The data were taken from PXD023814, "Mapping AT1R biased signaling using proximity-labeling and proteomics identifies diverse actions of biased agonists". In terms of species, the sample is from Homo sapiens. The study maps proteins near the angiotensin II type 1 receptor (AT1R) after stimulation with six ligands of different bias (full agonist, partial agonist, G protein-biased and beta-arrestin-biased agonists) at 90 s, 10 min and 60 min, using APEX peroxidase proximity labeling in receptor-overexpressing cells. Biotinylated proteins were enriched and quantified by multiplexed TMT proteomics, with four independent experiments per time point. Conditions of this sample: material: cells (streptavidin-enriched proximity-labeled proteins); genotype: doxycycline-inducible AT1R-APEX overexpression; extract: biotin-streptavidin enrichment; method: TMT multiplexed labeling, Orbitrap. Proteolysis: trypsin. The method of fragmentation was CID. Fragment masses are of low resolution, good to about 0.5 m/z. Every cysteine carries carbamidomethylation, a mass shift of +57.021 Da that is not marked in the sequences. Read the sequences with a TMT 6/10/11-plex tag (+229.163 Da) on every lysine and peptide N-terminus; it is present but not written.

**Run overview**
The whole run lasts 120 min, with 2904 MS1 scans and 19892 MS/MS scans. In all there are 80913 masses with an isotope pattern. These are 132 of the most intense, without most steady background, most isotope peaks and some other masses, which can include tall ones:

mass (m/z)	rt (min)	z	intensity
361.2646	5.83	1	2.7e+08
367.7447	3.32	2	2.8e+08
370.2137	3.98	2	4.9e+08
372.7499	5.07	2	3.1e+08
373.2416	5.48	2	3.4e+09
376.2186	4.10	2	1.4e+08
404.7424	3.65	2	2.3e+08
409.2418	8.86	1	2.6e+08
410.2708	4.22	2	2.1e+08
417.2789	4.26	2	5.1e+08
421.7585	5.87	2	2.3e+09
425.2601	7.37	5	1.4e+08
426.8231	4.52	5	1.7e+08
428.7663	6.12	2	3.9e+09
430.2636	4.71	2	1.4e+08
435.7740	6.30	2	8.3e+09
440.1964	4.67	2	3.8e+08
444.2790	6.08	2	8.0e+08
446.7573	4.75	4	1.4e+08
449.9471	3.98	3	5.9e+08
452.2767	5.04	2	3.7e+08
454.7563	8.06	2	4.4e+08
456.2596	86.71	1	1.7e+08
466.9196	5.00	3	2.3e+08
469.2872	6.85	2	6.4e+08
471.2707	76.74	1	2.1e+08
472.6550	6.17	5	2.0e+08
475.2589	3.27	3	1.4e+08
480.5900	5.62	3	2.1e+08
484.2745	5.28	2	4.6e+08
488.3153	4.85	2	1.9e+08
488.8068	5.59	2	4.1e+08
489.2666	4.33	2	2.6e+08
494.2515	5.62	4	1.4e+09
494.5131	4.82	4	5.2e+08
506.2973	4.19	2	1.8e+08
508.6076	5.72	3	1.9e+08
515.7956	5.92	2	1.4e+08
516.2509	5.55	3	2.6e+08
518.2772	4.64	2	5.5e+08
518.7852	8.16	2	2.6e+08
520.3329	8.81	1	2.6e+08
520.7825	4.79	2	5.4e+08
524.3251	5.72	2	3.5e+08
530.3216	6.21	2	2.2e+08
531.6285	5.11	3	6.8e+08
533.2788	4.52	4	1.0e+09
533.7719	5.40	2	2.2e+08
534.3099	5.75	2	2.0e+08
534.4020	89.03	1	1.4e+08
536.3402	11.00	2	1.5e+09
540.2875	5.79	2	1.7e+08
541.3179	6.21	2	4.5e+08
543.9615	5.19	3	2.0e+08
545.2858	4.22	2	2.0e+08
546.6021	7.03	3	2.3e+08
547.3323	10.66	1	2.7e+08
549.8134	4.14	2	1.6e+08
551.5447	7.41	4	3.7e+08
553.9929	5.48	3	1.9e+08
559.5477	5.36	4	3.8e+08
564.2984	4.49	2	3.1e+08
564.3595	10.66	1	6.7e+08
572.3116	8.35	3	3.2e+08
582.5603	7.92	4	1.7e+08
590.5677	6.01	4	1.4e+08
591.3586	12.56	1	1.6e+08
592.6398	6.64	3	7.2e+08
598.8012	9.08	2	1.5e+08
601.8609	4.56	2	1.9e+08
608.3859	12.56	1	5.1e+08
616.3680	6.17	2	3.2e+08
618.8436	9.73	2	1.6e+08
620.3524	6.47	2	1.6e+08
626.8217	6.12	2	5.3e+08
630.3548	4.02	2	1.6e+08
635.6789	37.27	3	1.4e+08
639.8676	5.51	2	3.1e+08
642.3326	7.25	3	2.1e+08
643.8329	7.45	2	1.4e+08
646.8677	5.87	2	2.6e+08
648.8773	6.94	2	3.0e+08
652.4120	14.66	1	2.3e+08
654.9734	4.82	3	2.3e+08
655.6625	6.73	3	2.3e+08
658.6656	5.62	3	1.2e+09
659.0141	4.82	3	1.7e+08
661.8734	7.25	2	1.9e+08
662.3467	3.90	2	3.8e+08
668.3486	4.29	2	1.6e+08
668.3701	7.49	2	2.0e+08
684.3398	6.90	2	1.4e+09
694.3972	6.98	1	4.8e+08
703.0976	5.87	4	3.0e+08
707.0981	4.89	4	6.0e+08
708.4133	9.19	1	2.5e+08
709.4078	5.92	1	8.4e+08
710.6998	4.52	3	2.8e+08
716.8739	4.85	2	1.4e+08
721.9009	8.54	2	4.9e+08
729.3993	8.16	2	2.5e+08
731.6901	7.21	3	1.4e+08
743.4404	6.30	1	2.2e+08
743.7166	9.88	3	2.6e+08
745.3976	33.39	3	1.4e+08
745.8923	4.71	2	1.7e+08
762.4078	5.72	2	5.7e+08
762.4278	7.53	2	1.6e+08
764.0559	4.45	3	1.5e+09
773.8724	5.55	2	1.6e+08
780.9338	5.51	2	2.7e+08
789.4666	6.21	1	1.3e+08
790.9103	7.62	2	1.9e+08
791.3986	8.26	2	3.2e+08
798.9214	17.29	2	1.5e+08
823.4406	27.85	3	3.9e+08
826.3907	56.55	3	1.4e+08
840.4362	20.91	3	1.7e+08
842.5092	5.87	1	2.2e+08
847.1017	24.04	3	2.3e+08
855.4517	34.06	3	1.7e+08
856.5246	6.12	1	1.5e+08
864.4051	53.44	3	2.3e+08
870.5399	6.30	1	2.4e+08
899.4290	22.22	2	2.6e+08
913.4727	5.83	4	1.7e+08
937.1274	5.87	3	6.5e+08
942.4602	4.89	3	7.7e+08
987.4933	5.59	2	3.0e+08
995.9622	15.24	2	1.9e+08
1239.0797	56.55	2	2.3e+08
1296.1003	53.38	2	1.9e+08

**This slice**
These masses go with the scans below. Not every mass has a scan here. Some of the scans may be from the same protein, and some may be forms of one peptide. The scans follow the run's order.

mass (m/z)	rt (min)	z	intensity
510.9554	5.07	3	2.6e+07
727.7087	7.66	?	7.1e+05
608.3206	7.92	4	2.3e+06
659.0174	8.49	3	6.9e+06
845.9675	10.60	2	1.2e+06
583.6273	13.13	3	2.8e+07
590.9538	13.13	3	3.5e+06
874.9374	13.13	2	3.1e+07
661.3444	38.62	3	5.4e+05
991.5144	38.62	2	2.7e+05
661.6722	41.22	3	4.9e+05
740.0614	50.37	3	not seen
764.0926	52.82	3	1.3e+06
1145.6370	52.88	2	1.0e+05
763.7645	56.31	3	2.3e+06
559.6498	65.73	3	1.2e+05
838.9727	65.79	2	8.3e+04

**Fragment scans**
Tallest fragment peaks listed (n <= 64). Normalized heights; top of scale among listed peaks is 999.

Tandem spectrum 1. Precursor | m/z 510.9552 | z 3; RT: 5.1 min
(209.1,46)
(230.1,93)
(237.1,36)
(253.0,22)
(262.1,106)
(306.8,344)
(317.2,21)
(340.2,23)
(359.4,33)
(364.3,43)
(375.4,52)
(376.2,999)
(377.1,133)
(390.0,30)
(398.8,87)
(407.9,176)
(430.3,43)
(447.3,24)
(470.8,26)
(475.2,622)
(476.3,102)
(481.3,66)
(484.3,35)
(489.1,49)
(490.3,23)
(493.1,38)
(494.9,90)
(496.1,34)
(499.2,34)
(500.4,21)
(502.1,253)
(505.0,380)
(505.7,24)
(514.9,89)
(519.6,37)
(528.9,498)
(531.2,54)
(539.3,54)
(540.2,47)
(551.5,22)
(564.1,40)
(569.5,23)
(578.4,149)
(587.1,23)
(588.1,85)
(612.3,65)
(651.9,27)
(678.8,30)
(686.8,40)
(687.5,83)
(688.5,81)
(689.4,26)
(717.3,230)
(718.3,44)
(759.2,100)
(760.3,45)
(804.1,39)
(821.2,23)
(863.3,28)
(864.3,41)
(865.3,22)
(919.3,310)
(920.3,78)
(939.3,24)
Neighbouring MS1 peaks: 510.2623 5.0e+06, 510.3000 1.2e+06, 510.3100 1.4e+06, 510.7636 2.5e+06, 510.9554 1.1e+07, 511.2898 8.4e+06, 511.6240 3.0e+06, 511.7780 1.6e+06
Ion assignments:
376.2,y1+
475.2,y2+
612.3,y3+
306.8,y3++
407.9,y5++
317.2,b1+
430.3,b2+
531.2,b3+
717.3,b5+
919.3,b7+
528.9,b8++
578.4,b9++
398.8,y5-H2O++
505.0,precursor-H2O+++
377.1,y1+ isotope
476.3,y2+ isotope
718.3,b5+ isotope
920.3,b7+ isotope
Top candidate: SLTGESDHVK
Posterior probability: 0.99
Source protein: Plasma membrane calcium-transporting ATPase 1 (ATP2B1, P20020) (or a close relative)

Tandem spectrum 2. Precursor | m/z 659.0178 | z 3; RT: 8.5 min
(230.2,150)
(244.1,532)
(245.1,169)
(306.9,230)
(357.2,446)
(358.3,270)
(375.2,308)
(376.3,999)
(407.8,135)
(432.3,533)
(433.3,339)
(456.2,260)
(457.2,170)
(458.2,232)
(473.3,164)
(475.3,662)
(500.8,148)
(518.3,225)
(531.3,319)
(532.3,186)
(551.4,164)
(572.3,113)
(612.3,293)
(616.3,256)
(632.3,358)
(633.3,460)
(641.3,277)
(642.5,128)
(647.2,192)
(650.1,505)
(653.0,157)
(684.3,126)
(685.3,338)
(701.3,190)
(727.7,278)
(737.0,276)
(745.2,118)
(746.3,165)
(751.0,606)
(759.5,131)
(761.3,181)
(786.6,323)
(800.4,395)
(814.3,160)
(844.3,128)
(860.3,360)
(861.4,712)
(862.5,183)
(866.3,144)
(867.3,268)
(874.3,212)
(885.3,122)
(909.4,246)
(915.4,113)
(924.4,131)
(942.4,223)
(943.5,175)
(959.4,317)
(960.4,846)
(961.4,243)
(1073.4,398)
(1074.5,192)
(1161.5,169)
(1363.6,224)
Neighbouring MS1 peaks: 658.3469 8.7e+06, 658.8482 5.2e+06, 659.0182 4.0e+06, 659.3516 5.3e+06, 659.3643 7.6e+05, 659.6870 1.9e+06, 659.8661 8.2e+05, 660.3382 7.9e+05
Against scan 1, the neutral mass is about 444.19 Da heavier. Shared peaks include scan 1's y1+, y2+, y3+, y3++ and y5++. Shifted by that mass, divided by the ion's charge: scan 1's b1+ to 761.3 (b5+ here), b2+ to 874.3 (b6+ here), b5+ to 1161.5 (b9+ here), b7+ to 1363.6 (b11+ here), b8++ to 751.0 (b12++ here).
Ion assignments:
376.3,y1+
475.3,y2+
612.3,y3+
306.9,y3++
727.7,y4+
814.3,y5+
407.8,y5++
500.8,y7++
551.4,y8++
759.5,y12++
761.3,b5+
874.3,b6+
1161.5,b9+
1363.6,b11+
751.0,b12++
800.4,b13++
572.3,b9-H2O++
653.0,precursor-H2O+++
Top candidate: IDESSLTGESDHVK
Posterior probability: 0.99
Source protein: Plasma membrane calcium-transporting ATPase 1 (ATP2B1, P20020) (or a close relative)

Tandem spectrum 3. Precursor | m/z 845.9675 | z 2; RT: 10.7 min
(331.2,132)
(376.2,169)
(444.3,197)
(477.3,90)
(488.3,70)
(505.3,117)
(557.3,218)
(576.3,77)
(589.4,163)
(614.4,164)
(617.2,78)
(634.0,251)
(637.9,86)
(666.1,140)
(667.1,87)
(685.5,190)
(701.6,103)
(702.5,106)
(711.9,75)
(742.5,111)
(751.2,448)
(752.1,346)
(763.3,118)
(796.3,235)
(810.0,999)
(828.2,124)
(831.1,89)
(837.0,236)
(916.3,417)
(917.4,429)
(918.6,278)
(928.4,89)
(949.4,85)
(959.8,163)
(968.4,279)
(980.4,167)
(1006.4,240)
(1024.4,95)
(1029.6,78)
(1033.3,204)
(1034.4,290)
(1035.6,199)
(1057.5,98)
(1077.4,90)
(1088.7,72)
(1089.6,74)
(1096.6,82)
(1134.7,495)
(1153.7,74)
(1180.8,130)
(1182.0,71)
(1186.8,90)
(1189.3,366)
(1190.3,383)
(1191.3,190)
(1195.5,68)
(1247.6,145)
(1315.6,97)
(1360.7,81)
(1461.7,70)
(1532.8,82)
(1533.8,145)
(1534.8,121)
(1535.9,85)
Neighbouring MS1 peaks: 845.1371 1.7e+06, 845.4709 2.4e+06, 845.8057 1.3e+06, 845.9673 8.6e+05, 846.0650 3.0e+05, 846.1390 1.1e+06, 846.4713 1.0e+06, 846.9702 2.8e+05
Ion assignments:
376.2,y1+
505.3,y2+
763.3,y4+
949.4,y6+
1006.4,y7+
1077.4,y8+
1134.7,y9+
1247.6,y10+
1360.7,y11+
331.2,b1+
444.3,b2+
557.3,b3+
614.4,b4+
685.5,b5+
742.5,b6+
928.4,b8+
1057.5,b9+
1315.6,b11+
488.3,y2-NH3+
617.2,y3-NH3+
1029.6,a9+
837.0,precursor-H2O++
Top candidate: TLLGAGGEEEEK
Posterior probability: 0.99
Source protein: Plasma membrane calcium-transporting ATPase 1 (ATP2B1, P20020) (or a close relative)

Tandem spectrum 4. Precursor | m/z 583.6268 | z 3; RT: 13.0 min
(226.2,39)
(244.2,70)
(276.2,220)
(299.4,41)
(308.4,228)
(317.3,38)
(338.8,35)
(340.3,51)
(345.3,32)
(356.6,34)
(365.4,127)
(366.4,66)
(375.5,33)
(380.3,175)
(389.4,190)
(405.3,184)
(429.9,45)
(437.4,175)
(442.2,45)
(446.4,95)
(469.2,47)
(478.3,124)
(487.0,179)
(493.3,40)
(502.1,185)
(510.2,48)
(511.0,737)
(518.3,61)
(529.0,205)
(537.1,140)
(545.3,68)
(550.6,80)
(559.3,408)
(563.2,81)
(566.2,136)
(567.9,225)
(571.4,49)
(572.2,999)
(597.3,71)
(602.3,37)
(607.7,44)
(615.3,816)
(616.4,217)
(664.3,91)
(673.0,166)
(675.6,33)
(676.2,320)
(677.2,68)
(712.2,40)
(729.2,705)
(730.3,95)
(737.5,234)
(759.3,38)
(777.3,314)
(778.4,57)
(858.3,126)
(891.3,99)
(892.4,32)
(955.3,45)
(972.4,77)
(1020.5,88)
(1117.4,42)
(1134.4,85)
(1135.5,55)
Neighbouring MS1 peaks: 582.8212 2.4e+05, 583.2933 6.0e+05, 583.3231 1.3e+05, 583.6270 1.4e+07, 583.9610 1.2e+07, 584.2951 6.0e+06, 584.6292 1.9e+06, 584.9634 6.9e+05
Ion assignments:
276.2,y2+
405.3,y3+
518.3,y4+
615.3,y5+
308.4,y5++
729.2,y6+
365.4,y6++
858.3,y7+
429.9,y7++
972.4,y8+
487.0,y8++
537.1,y9++
317.3,b1+
676.2,b4+
777.3,b5+
389.4,b5++
891.3,b6+
446.4,b6++
1020.5,b7+
511.0,b7++
1134.4,b8+
567.9,b8++
673.0,b10++
737.5,b11++
597.3,y5-H2O+
712.2,y6-NH3+
759.3,b5-H2O+
437.4,b6-H2O++
1117.4,b8-NH3+
529.0,b3+ or y9-NH3++
677.2,b4+ isotope
730.3,y6+ isotope
778.4,b5+ isotope
892.4,b6+ isotope
1135.5,b8+ isotope
Top candidate: SPDFTNENPLETR
Posterior probability: 0.99
Source protein: Sodium/potassium-transporting ATPase subunit alpha-1 (ATP1A1, P05023)

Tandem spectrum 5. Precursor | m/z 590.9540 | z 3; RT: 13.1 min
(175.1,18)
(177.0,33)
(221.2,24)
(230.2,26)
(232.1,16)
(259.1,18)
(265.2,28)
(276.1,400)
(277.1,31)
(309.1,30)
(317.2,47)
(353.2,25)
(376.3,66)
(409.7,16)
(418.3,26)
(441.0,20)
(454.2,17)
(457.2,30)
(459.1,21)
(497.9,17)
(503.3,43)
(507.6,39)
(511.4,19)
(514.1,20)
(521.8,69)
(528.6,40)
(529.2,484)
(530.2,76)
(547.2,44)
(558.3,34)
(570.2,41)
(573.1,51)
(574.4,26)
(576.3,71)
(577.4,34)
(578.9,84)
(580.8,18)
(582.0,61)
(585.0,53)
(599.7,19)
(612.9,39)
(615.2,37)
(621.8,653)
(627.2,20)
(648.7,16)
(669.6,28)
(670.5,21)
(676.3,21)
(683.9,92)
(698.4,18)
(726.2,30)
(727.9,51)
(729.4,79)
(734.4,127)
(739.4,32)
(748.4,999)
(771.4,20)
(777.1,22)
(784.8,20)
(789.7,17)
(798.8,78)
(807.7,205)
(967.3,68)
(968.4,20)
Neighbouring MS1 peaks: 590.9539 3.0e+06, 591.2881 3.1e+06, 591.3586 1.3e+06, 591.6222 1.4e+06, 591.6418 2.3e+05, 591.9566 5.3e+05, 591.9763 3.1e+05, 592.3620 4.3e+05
Relative to scan 4, the neutral mass is about 21.98 Da heavier. Recurring here: that scan's b1+, b4+, y2+, y5+ and y6+. Shifted by that mass, divided by the ion's charge: scan 4's b7++ to 521.8, b8++ to 578.9, b10++ to 683.9, b11++ to 748.4.
Ion assignments:
276.1,y2+
615.2,y5+
729.4,y6+
621.8,y10++
727.9,y12++
317.2,b1+
529.2,b3+
676.3,b4+
521.8,b7++
578.9,b8++
683.9,b10++
748.4,b11++
530.2,b3+ isotope
Top candidate: SPDFTNENPLETR with a sodium ion in place of a proton (+21.982 Da) (unlocalised)
Posterior probability: 0.90
Source protein: Sodium/potassium-transporting ATPase subunit alpha-1 (ATP1A1, P05023)

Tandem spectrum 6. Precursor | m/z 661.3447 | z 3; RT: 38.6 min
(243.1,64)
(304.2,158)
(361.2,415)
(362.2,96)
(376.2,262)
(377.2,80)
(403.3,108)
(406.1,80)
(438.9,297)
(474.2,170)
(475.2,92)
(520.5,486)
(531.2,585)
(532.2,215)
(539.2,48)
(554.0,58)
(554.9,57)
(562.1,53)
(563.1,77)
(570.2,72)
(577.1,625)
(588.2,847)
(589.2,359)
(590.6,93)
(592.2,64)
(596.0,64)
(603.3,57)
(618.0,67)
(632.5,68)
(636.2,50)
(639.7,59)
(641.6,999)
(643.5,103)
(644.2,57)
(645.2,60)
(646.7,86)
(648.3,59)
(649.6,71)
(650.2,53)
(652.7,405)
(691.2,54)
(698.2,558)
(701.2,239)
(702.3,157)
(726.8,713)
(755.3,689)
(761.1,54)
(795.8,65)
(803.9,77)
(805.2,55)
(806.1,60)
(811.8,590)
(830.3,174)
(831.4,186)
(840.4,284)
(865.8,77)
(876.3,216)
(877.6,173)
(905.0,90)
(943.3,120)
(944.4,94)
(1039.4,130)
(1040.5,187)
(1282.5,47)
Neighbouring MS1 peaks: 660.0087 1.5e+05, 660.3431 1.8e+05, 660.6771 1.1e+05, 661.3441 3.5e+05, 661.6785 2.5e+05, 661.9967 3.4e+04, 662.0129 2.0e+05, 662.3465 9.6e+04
Ion assignments:
304.2,y2+
361.2,y3+
474.2,y4+
531.2,y5+
588.2,y6+
701.2,y7+
830.3,y8+
943.3,y9+
554.0,y10++
646.7,y12++
563.1,b3+
691.2,b4+
403.3,b5++
876.3,b6+
438.9,b6++
1039.4,b7+
577.1,b8++
641.6,b9++
698.2,b10++
726.8,b11++
755.3,b12++
811.8,b13++
840.4,b14++
570.2,y6-H2O+
362.2,y3+ isotope
532.2,y5+ isotope
Top candidate: DAFQNAYLELGGLGER
Posterior probability: 0.99
Source protein: Sodium/potassium-transporting ATPase subunit alpha-1 (ATP1A1, P05023)

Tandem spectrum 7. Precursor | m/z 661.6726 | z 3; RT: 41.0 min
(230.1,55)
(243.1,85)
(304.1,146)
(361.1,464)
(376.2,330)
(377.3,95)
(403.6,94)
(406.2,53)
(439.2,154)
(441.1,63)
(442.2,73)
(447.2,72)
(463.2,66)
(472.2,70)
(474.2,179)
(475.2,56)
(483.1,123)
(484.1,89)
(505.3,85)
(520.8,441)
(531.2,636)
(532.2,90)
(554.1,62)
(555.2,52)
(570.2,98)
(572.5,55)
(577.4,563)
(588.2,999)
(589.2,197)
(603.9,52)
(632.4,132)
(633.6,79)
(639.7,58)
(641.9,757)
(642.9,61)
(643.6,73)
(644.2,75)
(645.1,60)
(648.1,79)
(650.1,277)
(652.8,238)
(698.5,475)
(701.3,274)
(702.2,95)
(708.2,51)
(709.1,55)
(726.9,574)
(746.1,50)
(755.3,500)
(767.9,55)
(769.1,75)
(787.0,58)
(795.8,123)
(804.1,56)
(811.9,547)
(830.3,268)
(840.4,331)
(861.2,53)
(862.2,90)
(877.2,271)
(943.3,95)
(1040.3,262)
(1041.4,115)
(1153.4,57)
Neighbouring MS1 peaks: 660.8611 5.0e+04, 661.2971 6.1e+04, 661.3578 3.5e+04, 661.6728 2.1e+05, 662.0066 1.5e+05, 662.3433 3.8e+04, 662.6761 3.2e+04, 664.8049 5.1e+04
Compared with scan 6, the neutral mass is about 0.98 Da heavier. Recurring here: that scan's y2+, y3+, y4+, y5+, y6+, y7+, y8+ and y9+.
Ion assignments:
304.1,y2+
361.1,y3+
474.2,y4+
531.2,y5+
588.2,y6+
701.3,y7+
830.3,y8+
943.3,y9+
472.2,y9++
403.6,b5++
877.2,b6+
439.2,b6++
1040.3,b7+
520.8,b7++
1153.4,b8+
577.4,b8++
641.9,b9++
698.5,b10++
726.9,b11++
755.3,b12++
811.9,b13++
840.4,b14++
570.2,y6-H2O+
463.2,y9-H2O++
475.2,y4+ isotope
532.2,y5+ isotope
702.2,y7+ isotope
1041.4,b7+ isotope
Top candidate: DAFQN[+0.9840]AYLELGGLGER
Posterior probability: 0.75
Not ruled out: DAFQ[+0.9840]NAYLELGGLGER, 0.20
The site of the modification is ambiguous.
Source protein: Sodium/potassium-transporting ATPase subunit alpha-1 (ATP1A1, P05023)

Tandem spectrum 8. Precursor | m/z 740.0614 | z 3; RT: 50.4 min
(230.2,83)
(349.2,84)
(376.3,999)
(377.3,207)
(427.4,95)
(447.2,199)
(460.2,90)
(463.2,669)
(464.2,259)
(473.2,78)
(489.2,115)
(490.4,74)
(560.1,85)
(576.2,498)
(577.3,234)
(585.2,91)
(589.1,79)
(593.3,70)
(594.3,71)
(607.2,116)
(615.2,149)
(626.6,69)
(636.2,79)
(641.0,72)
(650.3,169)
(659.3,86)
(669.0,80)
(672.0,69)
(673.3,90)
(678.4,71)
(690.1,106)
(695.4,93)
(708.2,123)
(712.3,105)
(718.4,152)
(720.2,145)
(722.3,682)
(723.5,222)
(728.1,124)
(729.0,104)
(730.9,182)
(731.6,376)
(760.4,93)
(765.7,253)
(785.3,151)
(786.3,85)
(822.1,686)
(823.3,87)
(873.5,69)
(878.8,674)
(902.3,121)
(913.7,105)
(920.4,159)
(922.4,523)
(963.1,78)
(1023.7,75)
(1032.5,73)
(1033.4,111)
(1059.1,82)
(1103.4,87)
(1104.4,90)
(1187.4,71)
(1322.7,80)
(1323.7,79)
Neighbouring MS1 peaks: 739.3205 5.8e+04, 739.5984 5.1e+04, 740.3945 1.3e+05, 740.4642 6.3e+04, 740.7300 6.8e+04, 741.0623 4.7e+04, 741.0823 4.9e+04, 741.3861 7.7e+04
Ion assignments:
376.3,y1+
463.2,y2+
576.2,y3+
460.2,y6++
1032.5,y7+
589.1,b3+
785.3,b5+
473.2,b6++
650.3,b9++
765.7,b11++
822.1,b12++
878.8,b13++
922.4,b14++
708.2,b10++ or y10-H2O++
377.3,y1+ isotope
464.2,y2+ isotope
577.3,y3+ isotope
786.3,b5+ isotope
Top candidate: DEDPVCLQLDDILSK
Posterior probability: 0.99
Source protein: Thioredoxin-like protein 4B (TXNL4B, Q9NX01)

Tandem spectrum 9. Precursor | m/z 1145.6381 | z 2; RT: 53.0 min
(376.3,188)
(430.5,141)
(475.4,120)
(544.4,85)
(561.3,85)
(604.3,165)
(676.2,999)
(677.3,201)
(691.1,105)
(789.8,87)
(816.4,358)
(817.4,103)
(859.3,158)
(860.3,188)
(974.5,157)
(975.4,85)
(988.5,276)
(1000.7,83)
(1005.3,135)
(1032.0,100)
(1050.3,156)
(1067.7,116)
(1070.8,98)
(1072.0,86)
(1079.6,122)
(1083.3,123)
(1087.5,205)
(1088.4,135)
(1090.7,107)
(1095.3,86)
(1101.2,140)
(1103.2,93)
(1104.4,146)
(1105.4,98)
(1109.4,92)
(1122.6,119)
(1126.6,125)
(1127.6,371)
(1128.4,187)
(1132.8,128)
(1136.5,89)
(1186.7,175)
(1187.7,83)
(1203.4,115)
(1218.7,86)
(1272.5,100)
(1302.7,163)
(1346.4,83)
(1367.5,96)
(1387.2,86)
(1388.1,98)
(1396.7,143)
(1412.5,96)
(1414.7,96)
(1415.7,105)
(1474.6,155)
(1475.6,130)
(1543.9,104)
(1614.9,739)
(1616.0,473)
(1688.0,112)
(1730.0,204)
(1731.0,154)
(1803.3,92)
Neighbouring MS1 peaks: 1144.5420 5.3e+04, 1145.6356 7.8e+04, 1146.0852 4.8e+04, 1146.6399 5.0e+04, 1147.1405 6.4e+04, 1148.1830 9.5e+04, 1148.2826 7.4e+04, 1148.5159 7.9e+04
Ion assignments:
376.3,y1+
475.4,y2+
604.3,y3+
816.4,y5+
988.5,y7+
1087.5,y8+
544.4,y8++
1186.7,y9+
1414.7,y11+
1543.9,y12+
1614.9,y13+
1730.0,y14+
561.3,b3+
676.2,b4+
1005.3,b7+
1104.4,b8+
1203.4,b9+
1302.7,b10+
1474.6,b12+
1396.7,y11-H2O+
859.3,b6-NH3+
1136.5,precursor-H2O++
677.3,b4+ isotope
817.4,y5+ isotope
1088.4,y8+ isotope
1105.4,b8+ isotope
1187.7,y9+ isotope
1415.7,y11+ isotope
1475.6,b12+ isotope
1616.0,y13+ isotope
1731.0,y14+ isotope
Top candidate: MSIN[+0.9840]AEEVVVGDLVEVK
Posterior probability: 0.99
Source protein: Sodium/potassium-transporting ATPase subunit alpha-1 (ATP1A1, P05023)

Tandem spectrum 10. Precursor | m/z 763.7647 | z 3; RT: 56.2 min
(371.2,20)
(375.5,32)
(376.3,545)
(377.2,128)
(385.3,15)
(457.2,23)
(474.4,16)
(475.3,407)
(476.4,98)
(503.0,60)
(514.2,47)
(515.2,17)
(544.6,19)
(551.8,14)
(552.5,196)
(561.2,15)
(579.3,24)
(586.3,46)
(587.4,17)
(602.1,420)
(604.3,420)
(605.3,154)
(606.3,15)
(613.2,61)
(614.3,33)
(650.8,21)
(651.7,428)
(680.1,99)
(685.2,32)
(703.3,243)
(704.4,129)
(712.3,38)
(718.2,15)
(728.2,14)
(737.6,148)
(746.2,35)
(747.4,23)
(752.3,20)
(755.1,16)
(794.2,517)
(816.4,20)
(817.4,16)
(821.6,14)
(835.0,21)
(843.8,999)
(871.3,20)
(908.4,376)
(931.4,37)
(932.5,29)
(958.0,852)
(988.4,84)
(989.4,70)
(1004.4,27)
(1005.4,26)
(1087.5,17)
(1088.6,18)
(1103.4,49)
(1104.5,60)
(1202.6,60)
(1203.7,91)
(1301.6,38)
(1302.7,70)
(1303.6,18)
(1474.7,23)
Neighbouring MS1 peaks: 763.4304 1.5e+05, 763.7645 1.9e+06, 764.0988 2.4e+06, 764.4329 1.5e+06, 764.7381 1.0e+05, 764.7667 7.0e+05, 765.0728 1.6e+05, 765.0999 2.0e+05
Compared with scan 9, the neutral mass is about 0.99 Da lighter. Recurring here: that scan's y1+, y2+, y3+, y5+, y7+ and y8+.
Ion assignments:
376.3,y1+
475.3,y2+
604.3,y3+
703.3,y4+
816.4,y5+
931.4,y6+
988.4,y7+
1087.5,y8+
746.2,b5+
1004.4,b7+
1103.4,b8+
552.5,b8++
1202.6,b9+
602.1,b9++
1301.6,b10+
651.7,b10++
680.1,b11++
737.6,b12++
794.2,b13++
843.8,b14++
908.4,b15++
586.3,y3-H2O+
377.2,y1+ isotope
476.4,y2+ isotope
587.4,y3-H2O+ isotope
605.3,y3+ isotope
704.4,y4+ isotope
Top candidate: MSINAEEVVVGDLVEVK
Posterior probability: 0.99
Source protein: Sodium/potassium-transporting ATPase subunit alpha-1 (ATP1A1, P05023)

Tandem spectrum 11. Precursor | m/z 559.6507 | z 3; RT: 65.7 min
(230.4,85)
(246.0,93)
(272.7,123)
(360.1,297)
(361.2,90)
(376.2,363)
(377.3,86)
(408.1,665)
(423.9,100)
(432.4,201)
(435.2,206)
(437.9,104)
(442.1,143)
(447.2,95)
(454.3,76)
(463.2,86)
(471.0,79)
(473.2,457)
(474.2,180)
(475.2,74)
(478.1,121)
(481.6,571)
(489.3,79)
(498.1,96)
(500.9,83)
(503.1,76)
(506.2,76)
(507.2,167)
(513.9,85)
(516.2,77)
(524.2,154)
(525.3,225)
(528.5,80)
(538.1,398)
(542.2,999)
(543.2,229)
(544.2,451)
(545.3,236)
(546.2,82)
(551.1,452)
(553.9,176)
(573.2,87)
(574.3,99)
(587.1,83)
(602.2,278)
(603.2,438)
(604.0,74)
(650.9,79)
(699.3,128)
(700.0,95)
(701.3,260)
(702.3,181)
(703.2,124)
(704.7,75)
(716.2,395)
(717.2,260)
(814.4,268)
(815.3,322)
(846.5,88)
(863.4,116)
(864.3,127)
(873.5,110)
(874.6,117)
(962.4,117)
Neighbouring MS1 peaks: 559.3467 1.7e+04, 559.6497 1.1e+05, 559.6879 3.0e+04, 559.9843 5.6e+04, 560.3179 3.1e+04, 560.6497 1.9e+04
Ion assignments:
246.0,y2+
360.1,y3+
473.2,y4+
602.2,y5+
716.2,y6+
863.4,y7+
432.4,y7++
442.1,b2+
573.2,b3+
701.3,b4+
814.4,b5+
481.6,b6++
538.1,b7++
603.2,b8++
699.3,y6-NH3+
361.2,y3+ isotope
474.2,y4+ isotope
Top candidate: VLMQLFNEINAR
Posterior probability: 0.99
Source protein: Plasma membrane calcium-transporting ATPase 1 (ATP2B1, P20020)

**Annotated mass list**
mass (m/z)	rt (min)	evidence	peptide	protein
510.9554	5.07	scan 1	SLTGESDHVK	ATP2B1 (or a close relative)
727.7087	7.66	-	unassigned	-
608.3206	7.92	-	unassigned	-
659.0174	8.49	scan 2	IDESSLTGESDHVK	ATP2B1 (or a close relative)
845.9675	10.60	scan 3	TLLGAGGEEEEK	ATP2B1 (or a close relative)
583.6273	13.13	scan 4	SPDFTNENPLETR	ATP1A1
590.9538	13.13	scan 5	SPDFTNENPLETR and a sodium ion in place of a proton (+21.982 Da), position not fixed by the fragments	ATP1A1
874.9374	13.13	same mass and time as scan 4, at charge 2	SPDFTNENPLETR	ATP1A1
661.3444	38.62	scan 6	DAFQNAYLELGGLGER	ATP1A1
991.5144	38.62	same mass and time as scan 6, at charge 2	DAFQNAYLELGGLGER	ATP1A1
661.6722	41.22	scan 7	DAFQN[+0.9840]AYLELGGLGER (site uncertain)	ATP1A1
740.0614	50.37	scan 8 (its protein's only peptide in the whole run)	DEDPVCLQLDDILSK	TXNL4B (rests on one peptide)
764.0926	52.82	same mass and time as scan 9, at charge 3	MSIN[+0.9840]AEEVVVGDLVEVK	ATP1A1
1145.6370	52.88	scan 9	MSIN[+0.9840]AEEVVVGDLVEVK	ATP1A1
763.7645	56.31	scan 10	MSINAEEVVVGDLVEVK	ATP1A1
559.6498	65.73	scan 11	VLMQLFNEINAR	ATP2B1
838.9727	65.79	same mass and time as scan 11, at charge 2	VLMQLFNEINAR	ATP2B1

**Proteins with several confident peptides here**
- Scans 1, 2, 3 and 11: 4 peptides of Plasma membrane calcium-transporting ATPase 1 (ATP2B1, P20020). These scans cover residues 238-251, 289-300 and 980-991 of its 1220 residues. 3 of the peptides could also come from a close relative.
- Scans 4, 5, 6, 7, 9 and 10: 3 peptides of Sodium/potassium-transporting ATPase subunit alpha-1 (ATP1A1, P05023). These scans cover residues 178-194, 228-240 and 536-551 of its 1023 residues.